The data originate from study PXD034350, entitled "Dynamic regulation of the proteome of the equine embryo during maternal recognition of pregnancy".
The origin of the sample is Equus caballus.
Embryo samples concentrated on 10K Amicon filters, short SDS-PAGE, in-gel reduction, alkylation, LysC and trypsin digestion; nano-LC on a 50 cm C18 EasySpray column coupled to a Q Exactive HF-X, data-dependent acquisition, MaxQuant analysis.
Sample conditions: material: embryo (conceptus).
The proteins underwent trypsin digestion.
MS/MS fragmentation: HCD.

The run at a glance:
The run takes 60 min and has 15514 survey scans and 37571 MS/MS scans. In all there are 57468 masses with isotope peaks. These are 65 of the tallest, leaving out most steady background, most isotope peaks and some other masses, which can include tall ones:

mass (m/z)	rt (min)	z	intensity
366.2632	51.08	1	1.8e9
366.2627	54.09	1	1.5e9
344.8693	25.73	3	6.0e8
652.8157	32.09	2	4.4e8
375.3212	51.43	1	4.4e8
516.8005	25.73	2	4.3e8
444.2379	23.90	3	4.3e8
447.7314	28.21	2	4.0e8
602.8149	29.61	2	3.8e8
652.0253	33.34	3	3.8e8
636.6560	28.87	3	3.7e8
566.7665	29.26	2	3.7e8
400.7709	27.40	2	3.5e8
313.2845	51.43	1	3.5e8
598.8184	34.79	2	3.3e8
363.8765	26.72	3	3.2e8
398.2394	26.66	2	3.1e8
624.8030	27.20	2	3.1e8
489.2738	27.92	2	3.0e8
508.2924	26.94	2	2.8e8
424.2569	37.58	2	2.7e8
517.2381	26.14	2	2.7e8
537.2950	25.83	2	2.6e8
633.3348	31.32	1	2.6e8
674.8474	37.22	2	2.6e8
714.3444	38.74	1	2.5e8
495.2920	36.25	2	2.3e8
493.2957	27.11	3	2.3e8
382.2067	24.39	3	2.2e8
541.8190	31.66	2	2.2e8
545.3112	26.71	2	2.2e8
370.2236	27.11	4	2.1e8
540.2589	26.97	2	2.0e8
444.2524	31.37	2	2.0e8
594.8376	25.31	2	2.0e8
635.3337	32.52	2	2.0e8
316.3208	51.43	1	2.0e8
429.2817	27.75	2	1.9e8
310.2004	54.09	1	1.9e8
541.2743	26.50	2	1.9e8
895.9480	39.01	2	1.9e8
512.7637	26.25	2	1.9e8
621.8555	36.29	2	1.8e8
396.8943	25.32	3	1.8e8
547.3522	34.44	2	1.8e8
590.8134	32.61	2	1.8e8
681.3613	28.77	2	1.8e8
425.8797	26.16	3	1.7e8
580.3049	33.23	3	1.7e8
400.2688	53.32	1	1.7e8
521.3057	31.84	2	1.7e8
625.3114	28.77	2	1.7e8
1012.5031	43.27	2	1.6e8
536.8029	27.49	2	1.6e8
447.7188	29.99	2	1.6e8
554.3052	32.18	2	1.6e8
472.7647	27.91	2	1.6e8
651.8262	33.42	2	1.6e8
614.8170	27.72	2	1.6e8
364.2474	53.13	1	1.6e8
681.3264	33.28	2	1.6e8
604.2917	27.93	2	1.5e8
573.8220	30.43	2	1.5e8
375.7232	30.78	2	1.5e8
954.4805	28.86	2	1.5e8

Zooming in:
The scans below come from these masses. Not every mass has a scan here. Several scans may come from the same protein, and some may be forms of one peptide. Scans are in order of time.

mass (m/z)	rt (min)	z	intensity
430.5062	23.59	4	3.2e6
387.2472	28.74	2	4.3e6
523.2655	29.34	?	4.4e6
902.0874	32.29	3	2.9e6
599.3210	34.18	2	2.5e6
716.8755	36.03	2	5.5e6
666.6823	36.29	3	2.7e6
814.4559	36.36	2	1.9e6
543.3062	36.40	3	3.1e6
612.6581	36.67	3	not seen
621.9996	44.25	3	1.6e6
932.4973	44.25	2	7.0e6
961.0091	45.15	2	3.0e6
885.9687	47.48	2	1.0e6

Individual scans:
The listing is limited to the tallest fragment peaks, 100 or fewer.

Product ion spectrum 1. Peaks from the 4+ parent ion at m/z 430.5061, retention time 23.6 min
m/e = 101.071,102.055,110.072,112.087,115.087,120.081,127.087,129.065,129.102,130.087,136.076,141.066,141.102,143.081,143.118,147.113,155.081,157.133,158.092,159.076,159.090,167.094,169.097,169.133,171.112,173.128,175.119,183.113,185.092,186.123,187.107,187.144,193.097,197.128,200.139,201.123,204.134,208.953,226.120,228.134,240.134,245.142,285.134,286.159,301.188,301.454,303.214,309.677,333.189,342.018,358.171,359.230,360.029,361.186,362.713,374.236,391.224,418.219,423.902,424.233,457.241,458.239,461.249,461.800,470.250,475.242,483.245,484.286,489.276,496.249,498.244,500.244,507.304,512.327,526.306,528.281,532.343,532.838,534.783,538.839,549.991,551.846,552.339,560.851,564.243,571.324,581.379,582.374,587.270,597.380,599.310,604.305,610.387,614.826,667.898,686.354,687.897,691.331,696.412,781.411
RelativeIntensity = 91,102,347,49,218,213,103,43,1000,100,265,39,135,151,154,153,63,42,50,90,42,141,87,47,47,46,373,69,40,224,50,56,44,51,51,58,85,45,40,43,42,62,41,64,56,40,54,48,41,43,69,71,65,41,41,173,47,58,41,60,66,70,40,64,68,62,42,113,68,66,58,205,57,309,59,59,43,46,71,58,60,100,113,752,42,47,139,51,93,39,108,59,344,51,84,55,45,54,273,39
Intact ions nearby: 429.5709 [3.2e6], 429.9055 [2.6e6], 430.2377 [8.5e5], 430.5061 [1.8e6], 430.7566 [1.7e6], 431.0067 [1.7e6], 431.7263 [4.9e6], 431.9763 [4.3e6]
Candidates, best first:
  AAGKGDVPTK(+57.02)RPPVLR, 0.70
From: 60S ribosomal protein L7a (RPL7A, F6UCB3), if the peptide is right
Fragment ions: 560.851 y9^2 | 175.119 y1 | 610.387 y10^2 | 512.327 y8^2 | 696.412 y12^2 | 115.087 a2 | 500.244 b6 | 374.236 y9^3 | 143.081 b2 | 581.379 y5 | 552.339 y9-NH3^2 | 599.310 b7 | 551.846 y9-H2O^2 | 667.898 y11^2 | 358.171 internal GKGD | 461.800 y7^2 | 549.991 y15^3 | 526.306 y14^3 | 507.304 y13^3 | 158.092 y1-NH3 | 112.087 imm(R-NH3) | 687.897 y12-NH3^2

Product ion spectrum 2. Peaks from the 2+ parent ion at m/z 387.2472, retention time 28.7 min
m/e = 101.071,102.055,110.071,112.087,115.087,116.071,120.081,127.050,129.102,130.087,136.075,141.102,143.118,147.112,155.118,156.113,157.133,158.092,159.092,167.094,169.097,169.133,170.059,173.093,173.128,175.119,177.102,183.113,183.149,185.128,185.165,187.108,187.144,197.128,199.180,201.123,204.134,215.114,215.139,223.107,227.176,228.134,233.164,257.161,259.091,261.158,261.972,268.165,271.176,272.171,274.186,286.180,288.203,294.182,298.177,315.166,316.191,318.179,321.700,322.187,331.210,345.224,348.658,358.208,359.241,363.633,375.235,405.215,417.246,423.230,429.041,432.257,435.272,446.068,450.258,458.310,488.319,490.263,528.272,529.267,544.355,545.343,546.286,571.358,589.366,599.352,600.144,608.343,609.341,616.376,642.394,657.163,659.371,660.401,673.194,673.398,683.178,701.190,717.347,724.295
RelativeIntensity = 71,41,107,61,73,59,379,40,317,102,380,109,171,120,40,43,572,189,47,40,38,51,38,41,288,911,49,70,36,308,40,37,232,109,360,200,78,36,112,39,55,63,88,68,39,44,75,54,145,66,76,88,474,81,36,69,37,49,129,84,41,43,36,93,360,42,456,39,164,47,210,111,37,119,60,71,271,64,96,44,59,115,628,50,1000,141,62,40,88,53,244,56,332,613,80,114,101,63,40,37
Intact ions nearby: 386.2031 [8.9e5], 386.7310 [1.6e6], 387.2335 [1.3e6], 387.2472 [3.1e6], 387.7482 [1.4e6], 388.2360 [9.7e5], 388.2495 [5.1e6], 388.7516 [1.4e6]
Candidates, best first:
  LATLTVR, 0.98
From: Prenylcysteine oxidase 1 (PCYOX1, F6TMF6)
Fragment ions: 589.366 y5 | 175.119 y1 | 660.401 y6 | 157.133 a2 | 375.235 y3 | 185.128 b2 | 488.319 y4 | 642.394 y6-H2O | 158.092 y1-NH3 | 321.700 y6-H2O^2 | 358.208 y3-NH3 | 286.180 b3 | 274.186 y2 | 257.161 y2-NH3 | 112.087 imm(R-NH3) | 268.165 b3-H2O | 571.358 y5-H2O

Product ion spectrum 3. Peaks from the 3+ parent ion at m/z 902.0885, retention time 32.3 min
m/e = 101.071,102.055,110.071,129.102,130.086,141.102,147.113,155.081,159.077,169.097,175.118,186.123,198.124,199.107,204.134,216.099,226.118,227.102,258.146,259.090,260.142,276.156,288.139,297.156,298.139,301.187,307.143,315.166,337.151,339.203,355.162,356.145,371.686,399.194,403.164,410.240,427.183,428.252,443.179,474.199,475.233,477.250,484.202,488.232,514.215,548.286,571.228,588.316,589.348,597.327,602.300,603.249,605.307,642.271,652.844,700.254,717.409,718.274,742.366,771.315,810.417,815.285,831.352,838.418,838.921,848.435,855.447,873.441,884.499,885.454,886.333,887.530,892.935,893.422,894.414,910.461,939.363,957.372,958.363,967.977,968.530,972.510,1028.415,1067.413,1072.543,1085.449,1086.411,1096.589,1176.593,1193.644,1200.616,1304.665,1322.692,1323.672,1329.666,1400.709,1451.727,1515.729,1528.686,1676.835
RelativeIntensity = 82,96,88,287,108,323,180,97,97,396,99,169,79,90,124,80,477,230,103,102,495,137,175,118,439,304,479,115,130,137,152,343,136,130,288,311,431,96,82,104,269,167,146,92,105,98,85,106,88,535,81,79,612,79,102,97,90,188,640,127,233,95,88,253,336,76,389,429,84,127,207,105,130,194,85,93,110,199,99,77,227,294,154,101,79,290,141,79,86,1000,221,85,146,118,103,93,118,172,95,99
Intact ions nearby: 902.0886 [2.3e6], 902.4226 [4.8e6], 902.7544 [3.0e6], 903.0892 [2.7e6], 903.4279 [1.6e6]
Candidates, best first:
  APEESQEDAAGPAEEPQLLHGAGIC(+57.02)K, 0.98
From: Protein lin-28 homolog A (LIN28A, F7DH54)
Fragment ions: 1193.644 y11 | 742.366 y7 | 605.307 y6 | 597.327 y11^2 | 307.143 y2 | 226.118 internal PQ | 298.139 b3 | 427.183 b4 | 169.097 b2 | 855.447 y8 | 356.145 internal PEE | 838.921 y16^2 | 141.102 a2 | 1085.449 b11 | 129.102 y1-H2O | 838.418 y8-NH3 | 810.417 y15^2 | 227.102 internal PE | 968.530 y9 | 886.333 b8 | 957.372 b9 | 147.113 y1 | 477.250 y4 | 1028.415 b10 | 355.162 internal EPQ | 484.202 internal EEPQ | 1322.692 y12 | 339.203 internal PQL | 371.686 y7^2 | 337.151 internal EPQ-H2O | 771.315 b7 | 1451.727 y13 | 297.156 internal AAGP | 939.363 b9-H2O | 130.086 y1-NH3 | 514.215 b5 | 652.844 y12-H2O^2 | 259.090 internal EE | 1067.413 b11-H2O | 1676.835 y16 | 548.286 y5 | 155.081 internal GP | 102.055 imm(E) | 199.107 internal PE-CO | 589.348 internal PQLLH | 110.071 imm(H) | 1304.665 y12-H2O | 101.071 imm(Q) | 443.179 internal PEES | 216.099 internal SQ | 642.271 b6 | 1096.589 y10 | 198.124 internal PQ-CO

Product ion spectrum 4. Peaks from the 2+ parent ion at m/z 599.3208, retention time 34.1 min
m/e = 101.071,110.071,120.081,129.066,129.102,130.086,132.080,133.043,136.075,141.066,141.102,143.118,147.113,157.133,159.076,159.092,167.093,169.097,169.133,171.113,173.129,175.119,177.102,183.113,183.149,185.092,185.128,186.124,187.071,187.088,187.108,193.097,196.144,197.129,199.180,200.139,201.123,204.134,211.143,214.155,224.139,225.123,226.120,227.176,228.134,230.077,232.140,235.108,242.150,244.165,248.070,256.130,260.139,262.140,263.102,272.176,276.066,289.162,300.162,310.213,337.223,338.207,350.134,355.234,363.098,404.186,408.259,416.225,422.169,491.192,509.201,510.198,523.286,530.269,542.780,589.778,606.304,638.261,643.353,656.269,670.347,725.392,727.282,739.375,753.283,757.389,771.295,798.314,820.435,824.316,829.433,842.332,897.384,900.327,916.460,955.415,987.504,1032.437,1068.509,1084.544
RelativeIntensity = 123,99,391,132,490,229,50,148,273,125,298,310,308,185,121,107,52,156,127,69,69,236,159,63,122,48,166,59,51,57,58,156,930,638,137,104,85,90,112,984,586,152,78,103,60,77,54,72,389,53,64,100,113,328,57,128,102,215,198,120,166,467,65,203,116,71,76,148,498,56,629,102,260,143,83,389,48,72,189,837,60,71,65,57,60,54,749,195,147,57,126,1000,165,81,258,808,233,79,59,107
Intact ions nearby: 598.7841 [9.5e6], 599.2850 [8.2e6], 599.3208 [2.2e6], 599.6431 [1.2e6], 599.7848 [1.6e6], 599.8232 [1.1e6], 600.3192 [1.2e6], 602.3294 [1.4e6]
Candidates, best first:
  IPASWINPSGR, 0.90
From: Tripeptidyl-peptidase 2 (TPP2, F6RBW6)
Fragment ions: 916.460 y8 | 175.119 y1 | 987.504 y9 | 643.353 y6 | 416.225 y4 | 530.269 y5 | 829.433 y7 | 183.149 a2 | 211.143 b2 | 159.092 imm(W) | 1084.544 y10 | 542.780 y10^2 | 232.140 y2
Likely co-fragmented peptide: QLLADFSC(+57.02)DK (2+), giving 147.113 y1 | 242.150 b2 | 262.140 y2 | 355.234 b3 | 422.169 y3 | 509.201 y4 | 656.269 y5 | 771.295 y6 | 842.332 y7 | 955.415 y8 | 1068.509 y9

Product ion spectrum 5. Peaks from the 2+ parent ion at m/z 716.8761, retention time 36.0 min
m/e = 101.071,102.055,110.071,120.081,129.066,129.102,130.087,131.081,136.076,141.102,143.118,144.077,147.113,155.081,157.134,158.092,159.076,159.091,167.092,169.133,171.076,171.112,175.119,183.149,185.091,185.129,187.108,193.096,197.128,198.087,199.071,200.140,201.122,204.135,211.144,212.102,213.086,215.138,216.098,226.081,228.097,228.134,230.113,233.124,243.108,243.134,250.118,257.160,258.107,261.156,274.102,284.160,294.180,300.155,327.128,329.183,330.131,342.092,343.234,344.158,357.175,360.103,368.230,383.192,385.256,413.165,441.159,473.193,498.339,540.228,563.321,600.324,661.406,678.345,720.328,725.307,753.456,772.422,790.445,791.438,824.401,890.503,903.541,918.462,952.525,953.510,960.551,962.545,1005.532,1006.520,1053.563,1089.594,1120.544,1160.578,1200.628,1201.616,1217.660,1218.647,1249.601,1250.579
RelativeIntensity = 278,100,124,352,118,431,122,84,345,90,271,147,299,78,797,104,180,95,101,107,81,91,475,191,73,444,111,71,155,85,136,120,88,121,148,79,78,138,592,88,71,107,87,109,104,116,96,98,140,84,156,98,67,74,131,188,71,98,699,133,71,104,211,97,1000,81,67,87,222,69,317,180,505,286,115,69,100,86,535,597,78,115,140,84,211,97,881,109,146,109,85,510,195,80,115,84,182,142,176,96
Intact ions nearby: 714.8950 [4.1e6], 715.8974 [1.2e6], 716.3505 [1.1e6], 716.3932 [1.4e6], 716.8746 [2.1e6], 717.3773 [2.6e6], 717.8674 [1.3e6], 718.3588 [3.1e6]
Candidates, best first:
  TNQEGLEYIPLR, 0.99
From: Delta(24)-sterol reductase (DHCR24, A0A9L0SHN5)
Fragment ions: 385.256 y3 | 960.551 y8 | 216.098 b2 | 790.445 y6 | 1089.594 y9 | 661.406 y5 | 175.119 y1 | 136.076 imm(Y) | 101.071 imm(Q) | 498.339 y4 | 368.230 y3-NH3 | 1217.660 y10 | 600.324 y10-H2O^2 | 199.071 b2-NH3 | 344.158 b3 | 327.128 b3-NH3 | 1200.628 y10-NH3 | 158.092 y1-NH3 | 102.055 imm(E) | 473.193 b4 | 198.087 b2-H2O | 300.155 internal EGL

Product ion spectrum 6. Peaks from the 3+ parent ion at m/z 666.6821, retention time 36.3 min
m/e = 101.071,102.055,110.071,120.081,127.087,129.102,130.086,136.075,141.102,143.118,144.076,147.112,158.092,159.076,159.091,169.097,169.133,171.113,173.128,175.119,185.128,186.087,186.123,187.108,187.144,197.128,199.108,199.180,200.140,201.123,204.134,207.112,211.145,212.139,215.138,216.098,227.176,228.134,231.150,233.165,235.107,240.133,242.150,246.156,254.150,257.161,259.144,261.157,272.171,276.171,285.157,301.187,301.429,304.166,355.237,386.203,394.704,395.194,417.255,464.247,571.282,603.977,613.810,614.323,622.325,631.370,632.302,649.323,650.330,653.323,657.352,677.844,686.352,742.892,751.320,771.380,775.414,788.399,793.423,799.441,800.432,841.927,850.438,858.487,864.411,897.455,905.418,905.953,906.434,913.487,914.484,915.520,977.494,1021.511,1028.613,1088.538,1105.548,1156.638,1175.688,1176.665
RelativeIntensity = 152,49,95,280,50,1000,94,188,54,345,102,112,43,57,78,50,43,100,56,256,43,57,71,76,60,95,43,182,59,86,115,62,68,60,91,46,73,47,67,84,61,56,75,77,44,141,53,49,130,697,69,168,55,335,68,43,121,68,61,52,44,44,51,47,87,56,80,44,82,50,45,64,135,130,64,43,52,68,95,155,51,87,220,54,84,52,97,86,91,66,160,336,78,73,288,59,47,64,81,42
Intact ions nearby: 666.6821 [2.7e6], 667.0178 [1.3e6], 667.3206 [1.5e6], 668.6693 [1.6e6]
Candidates, best first:
  GLQNTLQQVLDQREEAR, 0.99
From: DNA fragmentation factor subunit alpha (DFFA, F6QF18)
Fragment ions: 143.118 a2 | 175.119 y1 | 850.438 y14^2 | 101.071 imm(Q) | 686.352 y11^2 | 742.892 y12^2 | 394.704 y6^2 | 171.113 b2 | 793.423 y13^2 | 622.325 y10^2 | 841.927 y14-NH3^2 | 905.953 y15-NH3^2 | 246.156 y2 | 788.399 y6 | 677.844 y11-NH3^2 | 613.810 y10-NH3^2 | 102.055 imm(E) | 771.380 y6-NH3 | 158.092 y1-NH3

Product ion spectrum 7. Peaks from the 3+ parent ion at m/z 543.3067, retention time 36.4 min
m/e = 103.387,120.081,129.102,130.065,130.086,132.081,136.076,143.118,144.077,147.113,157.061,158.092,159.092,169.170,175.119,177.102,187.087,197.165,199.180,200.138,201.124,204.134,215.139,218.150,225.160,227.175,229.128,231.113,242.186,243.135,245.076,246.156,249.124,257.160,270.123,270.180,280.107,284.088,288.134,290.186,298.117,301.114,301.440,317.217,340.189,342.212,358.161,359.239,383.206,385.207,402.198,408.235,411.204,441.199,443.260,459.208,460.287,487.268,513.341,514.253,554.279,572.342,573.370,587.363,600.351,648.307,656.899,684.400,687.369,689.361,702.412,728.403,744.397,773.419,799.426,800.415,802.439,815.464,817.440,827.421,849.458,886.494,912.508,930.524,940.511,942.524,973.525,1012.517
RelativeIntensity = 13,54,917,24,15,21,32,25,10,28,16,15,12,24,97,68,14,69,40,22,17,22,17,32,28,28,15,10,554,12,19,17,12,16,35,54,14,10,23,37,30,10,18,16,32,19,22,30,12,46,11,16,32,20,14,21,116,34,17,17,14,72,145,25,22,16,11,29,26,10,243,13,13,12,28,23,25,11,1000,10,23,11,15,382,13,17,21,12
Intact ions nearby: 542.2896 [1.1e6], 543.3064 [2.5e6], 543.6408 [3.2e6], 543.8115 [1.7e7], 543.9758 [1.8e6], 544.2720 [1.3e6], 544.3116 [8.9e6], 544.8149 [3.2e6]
Candidates, best first:
  EWLLLSAKDPSAVAK, 0.90
From: Glucose-6-phosphate isomerase (GPI, A0A9L0SXU9)
Fragment ions: 129.102 y1-H2O | 572.342 y6 | 487.268 y10^2 | 218.150 y2 | 411.204 b3-H2O | 298.117 b2-H2O | 147.113 y1 | 687.369 y7 | 288.134 a2 | 600.351 y12^2 | 200.138 y2-H2O | 973.525 y10 | 201.124 y2-NH3 | 408.235 y8^2 | 317.217 y3 | 130.086 y1-NH3 | 159.092 imm(W) | 815.464 y8 | 886.494 y9 | 656.899 y13^2

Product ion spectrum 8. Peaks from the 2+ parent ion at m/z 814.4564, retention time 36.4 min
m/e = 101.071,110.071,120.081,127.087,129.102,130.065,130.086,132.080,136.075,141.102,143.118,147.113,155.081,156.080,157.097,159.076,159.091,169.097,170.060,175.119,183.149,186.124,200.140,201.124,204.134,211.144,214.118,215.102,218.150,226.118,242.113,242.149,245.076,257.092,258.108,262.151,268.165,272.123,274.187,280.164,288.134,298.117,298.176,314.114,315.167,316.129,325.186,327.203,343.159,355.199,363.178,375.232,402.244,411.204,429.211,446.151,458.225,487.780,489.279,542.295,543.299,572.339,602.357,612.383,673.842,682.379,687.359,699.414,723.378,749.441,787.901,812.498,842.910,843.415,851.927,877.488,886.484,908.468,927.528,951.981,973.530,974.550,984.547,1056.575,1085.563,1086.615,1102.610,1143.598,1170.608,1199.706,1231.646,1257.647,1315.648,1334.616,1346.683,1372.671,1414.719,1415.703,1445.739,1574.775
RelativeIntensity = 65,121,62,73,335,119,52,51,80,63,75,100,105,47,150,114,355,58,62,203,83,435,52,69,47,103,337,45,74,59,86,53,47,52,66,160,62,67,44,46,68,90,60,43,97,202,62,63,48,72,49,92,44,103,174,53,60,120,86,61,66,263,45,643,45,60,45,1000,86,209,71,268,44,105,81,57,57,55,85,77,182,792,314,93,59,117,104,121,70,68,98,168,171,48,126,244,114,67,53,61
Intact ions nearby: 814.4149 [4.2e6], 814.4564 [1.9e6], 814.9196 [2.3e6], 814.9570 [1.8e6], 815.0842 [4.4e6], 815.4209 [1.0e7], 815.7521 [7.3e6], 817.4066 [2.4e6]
The same neutral mass as scan 7, in a different charge state and at about the same time. The peaks in common include that scan's y1, y2, y6, y7, y9 and y10.
Candidates, best first:
  EWLLLSAKDPSAVAK, 0.99
From: Glucose-6-phosphate isomerase (GPI, A0A9L0SXU9)
Fragment ions: 159.091 imm(W) | 129.102 y1-H2O | 572.339 y6 | 316.129 b2 | 973.530 y10 | 429.211 b3 | 1086.615 y11 | 411.204 b3-H2O | 147.113 y1 | 1056.575 b9 | 298.117 b2-H2O | 218.150 y2 | 201.124 y2-NH3 | 1199.706 y12 | 288.134 a2 | 542.295 b4 | 886.484 y9 | 130.086 y1-NH3 | 200.140 y2-H2O | 687.359 y7
Likely co-fragmented peptide: WSGPLSLQEVDEQPQHPLQVR (3+), giving 175.119 y1 | 274.187 y2 | 402.244 y3 | 612.383 y5 | 749.441 y6 | 974.550 y8 | 1102.610 y9 | 1231.646 y10 | 1346.683 y11 | 1445.739 y12

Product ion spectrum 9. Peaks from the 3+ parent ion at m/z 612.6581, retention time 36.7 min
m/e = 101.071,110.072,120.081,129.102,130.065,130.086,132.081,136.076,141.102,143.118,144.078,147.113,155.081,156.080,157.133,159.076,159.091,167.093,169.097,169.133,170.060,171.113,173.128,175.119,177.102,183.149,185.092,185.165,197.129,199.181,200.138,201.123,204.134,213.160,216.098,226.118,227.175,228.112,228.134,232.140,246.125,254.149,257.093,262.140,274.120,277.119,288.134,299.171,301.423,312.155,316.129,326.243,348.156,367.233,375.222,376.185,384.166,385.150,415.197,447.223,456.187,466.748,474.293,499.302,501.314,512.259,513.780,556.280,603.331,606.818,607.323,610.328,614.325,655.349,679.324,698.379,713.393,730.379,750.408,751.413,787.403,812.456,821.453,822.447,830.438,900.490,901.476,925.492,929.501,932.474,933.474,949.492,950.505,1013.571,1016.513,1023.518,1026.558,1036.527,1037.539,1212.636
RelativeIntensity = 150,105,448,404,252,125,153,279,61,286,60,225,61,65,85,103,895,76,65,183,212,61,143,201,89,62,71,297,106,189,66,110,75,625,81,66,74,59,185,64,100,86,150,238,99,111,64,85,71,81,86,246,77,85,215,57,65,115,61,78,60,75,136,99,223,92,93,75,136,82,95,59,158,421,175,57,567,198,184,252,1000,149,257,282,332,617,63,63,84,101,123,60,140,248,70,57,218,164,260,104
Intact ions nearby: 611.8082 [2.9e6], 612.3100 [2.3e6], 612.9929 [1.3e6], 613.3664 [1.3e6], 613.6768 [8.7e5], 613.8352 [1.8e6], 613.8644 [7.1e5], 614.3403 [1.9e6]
Candidates, best first:
  AGVALDPPVDVFVH(+57.02)QSK, 0.35
From: Protein lin-28 homolog A (LIN28A, F7DH54), if the peptide is right
Fragment ions: 120.081 imm(F) | 655.349 y5 | 129.102 y1-H2O | 147.113 y1 | 228.134 b3 | 101.071 a2 | 130.086 y1-NH3 | 110.072 imm(H) | 1212.636 y10 | 607.323 y10^2 iso1 | 299.171 b4 | 606.818 y10^2 | 556.280 y4 | 1016.513 y8 | 200.138 a3 | 901.476 y7

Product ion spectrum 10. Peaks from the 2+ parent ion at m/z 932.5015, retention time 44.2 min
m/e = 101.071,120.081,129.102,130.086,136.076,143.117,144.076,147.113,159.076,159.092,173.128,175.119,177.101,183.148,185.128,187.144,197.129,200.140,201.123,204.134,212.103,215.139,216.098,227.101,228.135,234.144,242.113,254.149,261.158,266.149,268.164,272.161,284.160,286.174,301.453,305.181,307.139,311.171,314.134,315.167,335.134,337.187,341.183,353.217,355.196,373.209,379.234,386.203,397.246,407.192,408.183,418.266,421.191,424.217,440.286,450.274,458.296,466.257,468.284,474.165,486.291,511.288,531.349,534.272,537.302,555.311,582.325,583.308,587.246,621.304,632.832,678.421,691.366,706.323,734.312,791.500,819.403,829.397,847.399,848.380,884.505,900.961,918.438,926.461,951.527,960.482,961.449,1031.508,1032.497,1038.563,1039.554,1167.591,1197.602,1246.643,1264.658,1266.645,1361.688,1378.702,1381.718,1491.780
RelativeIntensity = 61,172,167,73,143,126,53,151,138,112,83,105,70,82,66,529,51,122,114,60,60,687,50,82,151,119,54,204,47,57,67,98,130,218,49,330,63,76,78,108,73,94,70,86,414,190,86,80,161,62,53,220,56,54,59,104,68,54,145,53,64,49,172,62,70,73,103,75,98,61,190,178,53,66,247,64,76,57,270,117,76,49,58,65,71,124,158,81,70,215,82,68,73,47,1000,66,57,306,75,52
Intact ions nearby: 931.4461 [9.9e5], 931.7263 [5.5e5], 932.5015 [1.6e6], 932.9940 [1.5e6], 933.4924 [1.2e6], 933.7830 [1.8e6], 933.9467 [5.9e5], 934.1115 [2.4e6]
Candidates, best first:
  TLASLNPESC(+57.02)LFIIASK, 0.99
From: Glucose-6-phosphate isomerase (GPI, A0A9L0SXU9)
Fragment ions: 1264.658 y11 | 215.139 b2 | 187.144 a2 | 355.196 b4-H2O | 305.181 y3 | 1378.702 y12 | 734.312 internal PESC(+57.02)LF | 418.266 y4 | 286.174 b3 | 1038.563 y9 | 254.149 internal LAS-H2O | 373.209 b4 | 632.832 y11^2 | 678.421 y6 | 531.349 y5 | 120.081 imm(F) | 129.102 y1-H2O | 147.113 y1 | 228.135 internal LN | 468.284 b5-H2O | 159.076 internal AS | 200.140 internal LN-CO | 234.144 y2 | 201.123 internal SL | 315.167 internal SLN | 582.325 b6-H2O | 587.246 internal PESC(+57.02)L | 272.161 internal LAS | 173.128 internal SL-CO | 227.101 internal PE | 386.203 internal ASLN | 314.134 internal PES | 583.308 b6-NH3 | 130.086 y1-NH3 | 951.527 y8 | 458.296 a5 | 268.164 b3-H2O | 185.128 internal LA | 486.291 b5 | 791.500 y7 | 534.272 internal C(+57.02)LFI | 212.103 internal NP | 421.191 internal C(+57.02)LF | 474.165 internal PESC(+57.02) | 1491.780 y13 | 197.129 b2-H2O | 1246.643 y11-H2O | 261.158 internal LF

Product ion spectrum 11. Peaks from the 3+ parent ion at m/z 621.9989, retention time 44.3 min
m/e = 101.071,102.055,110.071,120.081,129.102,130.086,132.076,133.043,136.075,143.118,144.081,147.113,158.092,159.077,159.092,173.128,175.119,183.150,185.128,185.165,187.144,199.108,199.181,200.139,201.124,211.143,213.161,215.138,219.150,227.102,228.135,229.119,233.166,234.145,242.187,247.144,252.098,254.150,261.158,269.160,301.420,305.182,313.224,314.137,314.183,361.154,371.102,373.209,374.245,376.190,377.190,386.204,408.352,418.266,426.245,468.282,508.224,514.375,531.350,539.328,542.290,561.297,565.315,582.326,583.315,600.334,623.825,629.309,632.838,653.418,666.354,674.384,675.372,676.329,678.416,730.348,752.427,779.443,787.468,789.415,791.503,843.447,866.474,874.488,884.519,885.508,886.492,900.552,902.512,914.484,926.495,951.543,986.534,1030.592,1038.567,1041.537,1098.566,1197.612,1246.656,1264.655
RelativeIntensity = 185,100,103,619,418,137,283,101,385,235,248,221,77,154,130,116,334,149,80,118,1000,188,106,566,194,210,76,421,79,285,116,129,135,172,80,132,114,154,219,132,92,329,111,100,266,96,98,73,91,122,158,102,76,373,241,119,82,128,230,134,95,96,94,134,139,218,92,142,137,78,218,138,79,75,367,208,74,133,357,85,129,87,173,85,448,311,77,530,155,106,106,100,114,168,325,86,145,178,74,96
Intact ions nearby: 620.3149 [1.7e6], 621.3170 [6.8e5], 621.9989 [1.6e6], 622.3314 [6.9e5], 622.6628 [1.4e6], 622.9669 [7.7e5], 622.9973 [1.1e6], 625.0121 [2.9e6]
Same neutral mass as scan 10, in a different charge state and at about the same time. Recurring here: that scan's y4, y5, y6, y7, y8, y9, y11 and y11^2.
Candidates, best first:
  TLASLNPESC(+57.02)LFIIASK, 0.99
From: Glucose-6-phosphate isomerase (GPI, A0A9L0SXU9)
Fragment ions: 187.144 a2 | 120.081 imm(F) | 215.138 b2 | 129.102 y1-H2O | 418.266 y4 | 678.416 y6 | 305.182 y3 | 1038.567 y9 | 531.350 y5 | 147.113 y1 | 600.334 b6 | 201.124 y4-NH3^2 | 234.145 y2 | 583.315 b6-NH3 | 632.838 y11^2 | 130.086 y1-NH3 | 582.326 b6-H2O | 791.503 y7 | 468.282 b5-H2O | 386.204 internal ASLN | 133.043 imm(C(cam)) | 314.137 internal PES | 951.543 y8 | 102.055 imm(E) | 361.154 internal SC(+57.02)L | 1264.655 y11 | 623.825 y11-H2O^2 | 374.245 internal LFI | 508.224 internal SC(+57.02)LF | 1246.656 y11-H2O | 373.209 b4

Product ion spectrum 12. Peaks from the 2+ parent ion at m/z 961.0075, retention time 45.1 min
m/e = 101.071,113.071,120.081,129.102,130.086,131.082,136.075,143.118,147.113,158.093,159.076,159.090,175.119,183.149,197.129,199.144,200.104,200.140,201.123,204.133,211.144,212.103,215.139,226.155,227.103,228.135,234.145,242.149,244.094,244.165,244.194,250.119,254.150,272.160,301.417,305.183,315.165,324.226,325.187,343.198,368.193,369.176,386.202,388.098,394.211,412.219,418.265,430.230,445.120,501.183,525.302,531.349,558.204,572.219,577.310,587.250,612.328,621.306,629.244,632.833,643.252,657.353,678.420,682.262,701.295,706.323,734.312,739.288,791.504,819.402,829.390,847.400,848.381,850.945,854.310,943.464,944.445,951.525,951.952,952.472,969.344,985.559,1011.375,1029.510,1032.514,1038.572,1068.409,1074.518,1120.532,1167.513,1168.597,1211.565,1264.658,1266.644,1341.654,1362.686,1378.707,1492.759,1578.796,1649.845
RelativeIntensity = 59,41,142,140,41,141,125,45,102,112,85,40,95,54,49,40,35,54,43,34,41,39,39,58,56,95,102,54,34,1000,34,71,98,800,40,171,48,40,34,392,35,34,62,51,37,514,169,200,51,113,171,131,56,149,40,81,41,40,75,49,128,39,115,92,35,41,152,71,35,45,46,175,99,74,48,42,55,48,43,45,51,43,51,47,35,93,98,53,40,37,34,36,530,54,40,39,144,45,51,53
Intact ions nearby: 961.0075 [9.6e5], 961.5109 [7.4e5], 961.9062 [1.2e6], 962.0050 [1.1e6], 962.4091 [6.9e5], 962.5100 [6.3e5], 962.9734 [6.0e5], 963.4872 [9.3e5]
Relative to scan 10, this peptide measures about 57.01 Da heavier. Shared peaks include scan 10's y5, y6, y7, y8, y9, y11, y11^2 and y12. Shifted by that mass: that scan's b4 to 430.230.
Candidates, best first:
  (+57.02)-TLASLNPESC(+57.02)LFIIASK, 0.85
From: Glucose-6-phosphate isomerase (GPI, A0A9L0SXU9)
Fragment ions: 244.165 a2 | 272.160 b2 | 1264.658 y11 | 412.219 b4-H2O | 343.198 b3 | 430.230 b4 | 305.183 y3 | 525.302 b5-H2O | 418.265 y4 | 734.312 internal PESC(+57.02)LF | 1378.707 y12 | 120.081 imm(F) | 131.082 a1 | 129.102 y1-H2O | 531.349 y5 | 678.420 y6 | 147.113 y1 | 234.145 y2 | 254.150 b2-H2O | 228.135 internal LN | 1038.572 y9 | 159.076 b1 | 587.250 internal PESC(+57.02)L | 386.202 internal ASLN | 227.103 internal PE | 200.140 internal LN-CO | 1649.845 y15 | 1578.796 y14 | 632.833 y11^2 | 315.165 internal SLN | 951.525 y8 | 952.472 b9-H2O | 201.123 internal SL | 130.086 y1-NH3 | 212.103 internal NP | 657.353 b6 | 791.504 y7 | 325.187 b3-H2O

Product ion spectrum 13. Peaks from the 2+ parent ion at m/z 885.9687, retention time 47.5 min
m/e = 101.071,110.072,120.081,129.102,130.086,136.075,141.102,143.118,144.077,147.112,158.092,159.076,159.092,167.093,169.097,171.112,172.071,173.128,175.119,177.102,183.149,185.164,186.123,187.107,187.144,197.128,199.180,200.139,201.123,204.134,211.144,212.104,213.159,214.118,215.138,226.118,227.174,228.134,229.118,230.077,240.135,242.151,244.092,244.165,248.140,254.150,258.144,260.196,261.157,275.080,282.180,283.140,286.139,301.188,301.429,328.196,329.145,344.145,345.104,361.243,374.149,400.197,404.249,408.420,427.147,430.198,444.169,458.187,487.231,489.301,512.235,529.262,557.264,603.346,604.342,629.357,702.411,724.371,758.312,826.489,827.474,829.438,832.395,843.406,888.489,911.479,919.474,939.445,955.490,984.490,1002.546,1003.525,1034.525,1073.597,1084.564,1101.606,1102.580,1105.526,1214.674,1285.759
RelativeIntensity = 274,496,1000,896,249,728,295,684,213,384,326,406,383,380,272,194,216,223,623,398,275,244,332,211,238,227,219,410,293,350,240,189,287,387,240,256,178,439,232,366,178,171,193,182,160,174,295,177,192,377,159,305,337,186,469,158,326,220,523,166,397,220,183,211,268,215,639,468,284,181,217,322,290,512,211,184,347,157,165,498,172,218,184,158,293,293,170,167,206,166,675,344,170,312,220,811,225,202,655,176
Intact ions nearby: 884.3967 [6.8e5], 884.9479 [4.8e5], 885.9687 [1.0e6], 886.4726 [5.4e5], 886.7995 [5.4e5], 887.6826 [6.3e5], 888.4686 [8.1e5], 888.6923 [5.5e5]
Candidates, best first:
  VNDDIIVNWVNQTLK, 0.99
From: Lymphocyte cytosolic protein 1 (LCP1, A0A5F5Q0H5)
Fragment ions: 129.102 y1-H2O | 1101.606 y9 | 1002.546 y8 | 1214.674 y10 | 444.169 b4 | 345.104 internal NDD | 603.346 y5 | 458.187 internal NDDI | 214.118 b2 | 147.112 y1 | 159.092 imm(W) | 702.411 y6 | 186.123 a2 | 329.145 b3 | 529.262 a5 | 888.489 y7 | 557.264 b5 | 101.071 imm(Q) | 427.147 b4-NH3 | 130.086 y1-NH3 | 344.145 internal DDI | 1084.564 y9-NH3 | 400.197 internal VNW | 489.301 y4 | 260.196 y2 | 361.243 y3

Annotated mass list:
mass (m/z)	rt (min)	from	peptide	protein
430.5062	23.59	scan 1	AAGKGDVPTK(+57.02)RPPVLR (uncertain)	RPL7A, if the peptide is right
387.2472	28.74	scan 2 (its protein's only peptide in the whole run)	LATLTVR	PCYOX1 (rests on one peptide)
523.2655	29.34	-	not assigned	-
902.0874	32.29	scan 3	APEESQEDAAGPAEEPQLLHGAGIC(+57.02)K	LIN28A
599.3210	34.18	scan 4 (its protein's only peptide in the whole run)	IPASWINPSGR	TPP2 (rests on one peptide)
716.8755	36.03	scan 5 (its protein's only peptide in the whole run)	TNQEGLEYIPLR	DHCR24 (rests on one peptide)
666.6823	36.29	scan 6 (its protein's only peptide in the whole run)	GLQNTLQQVLDQREEAR	DFFA (rests on one peptide)
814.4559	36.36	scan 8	EWLLLSAKDPSAVAK	GPI
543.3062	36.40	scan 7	EWLLLSAKDPSAVAK	GPI
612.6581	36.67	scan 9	AGVALDPPVDVFVH(+57.02)QSK (only a guess)	LIN28A, if the peptide is right
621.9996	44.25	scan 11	TLASLNPESC(+57.02)LFIIASK	GPI
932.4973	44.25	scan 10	TLASLNPESC(+57.02)LFIIASK	GPI
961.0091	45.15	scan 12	(+57.02)-TLASLNPESC(+57.02)LFIIASK	GPI
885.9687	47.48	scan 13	VNDDIIVNWVNQTLK	LCP1

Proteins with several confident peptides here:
- Scans 7, 8, 10, 11 and 12: 2 peptides of Glucose-6-phosphate isomerase (GPI, A0A9L0SXU9). These scans cover residues 283-299 and 315-329 of its 646 residues.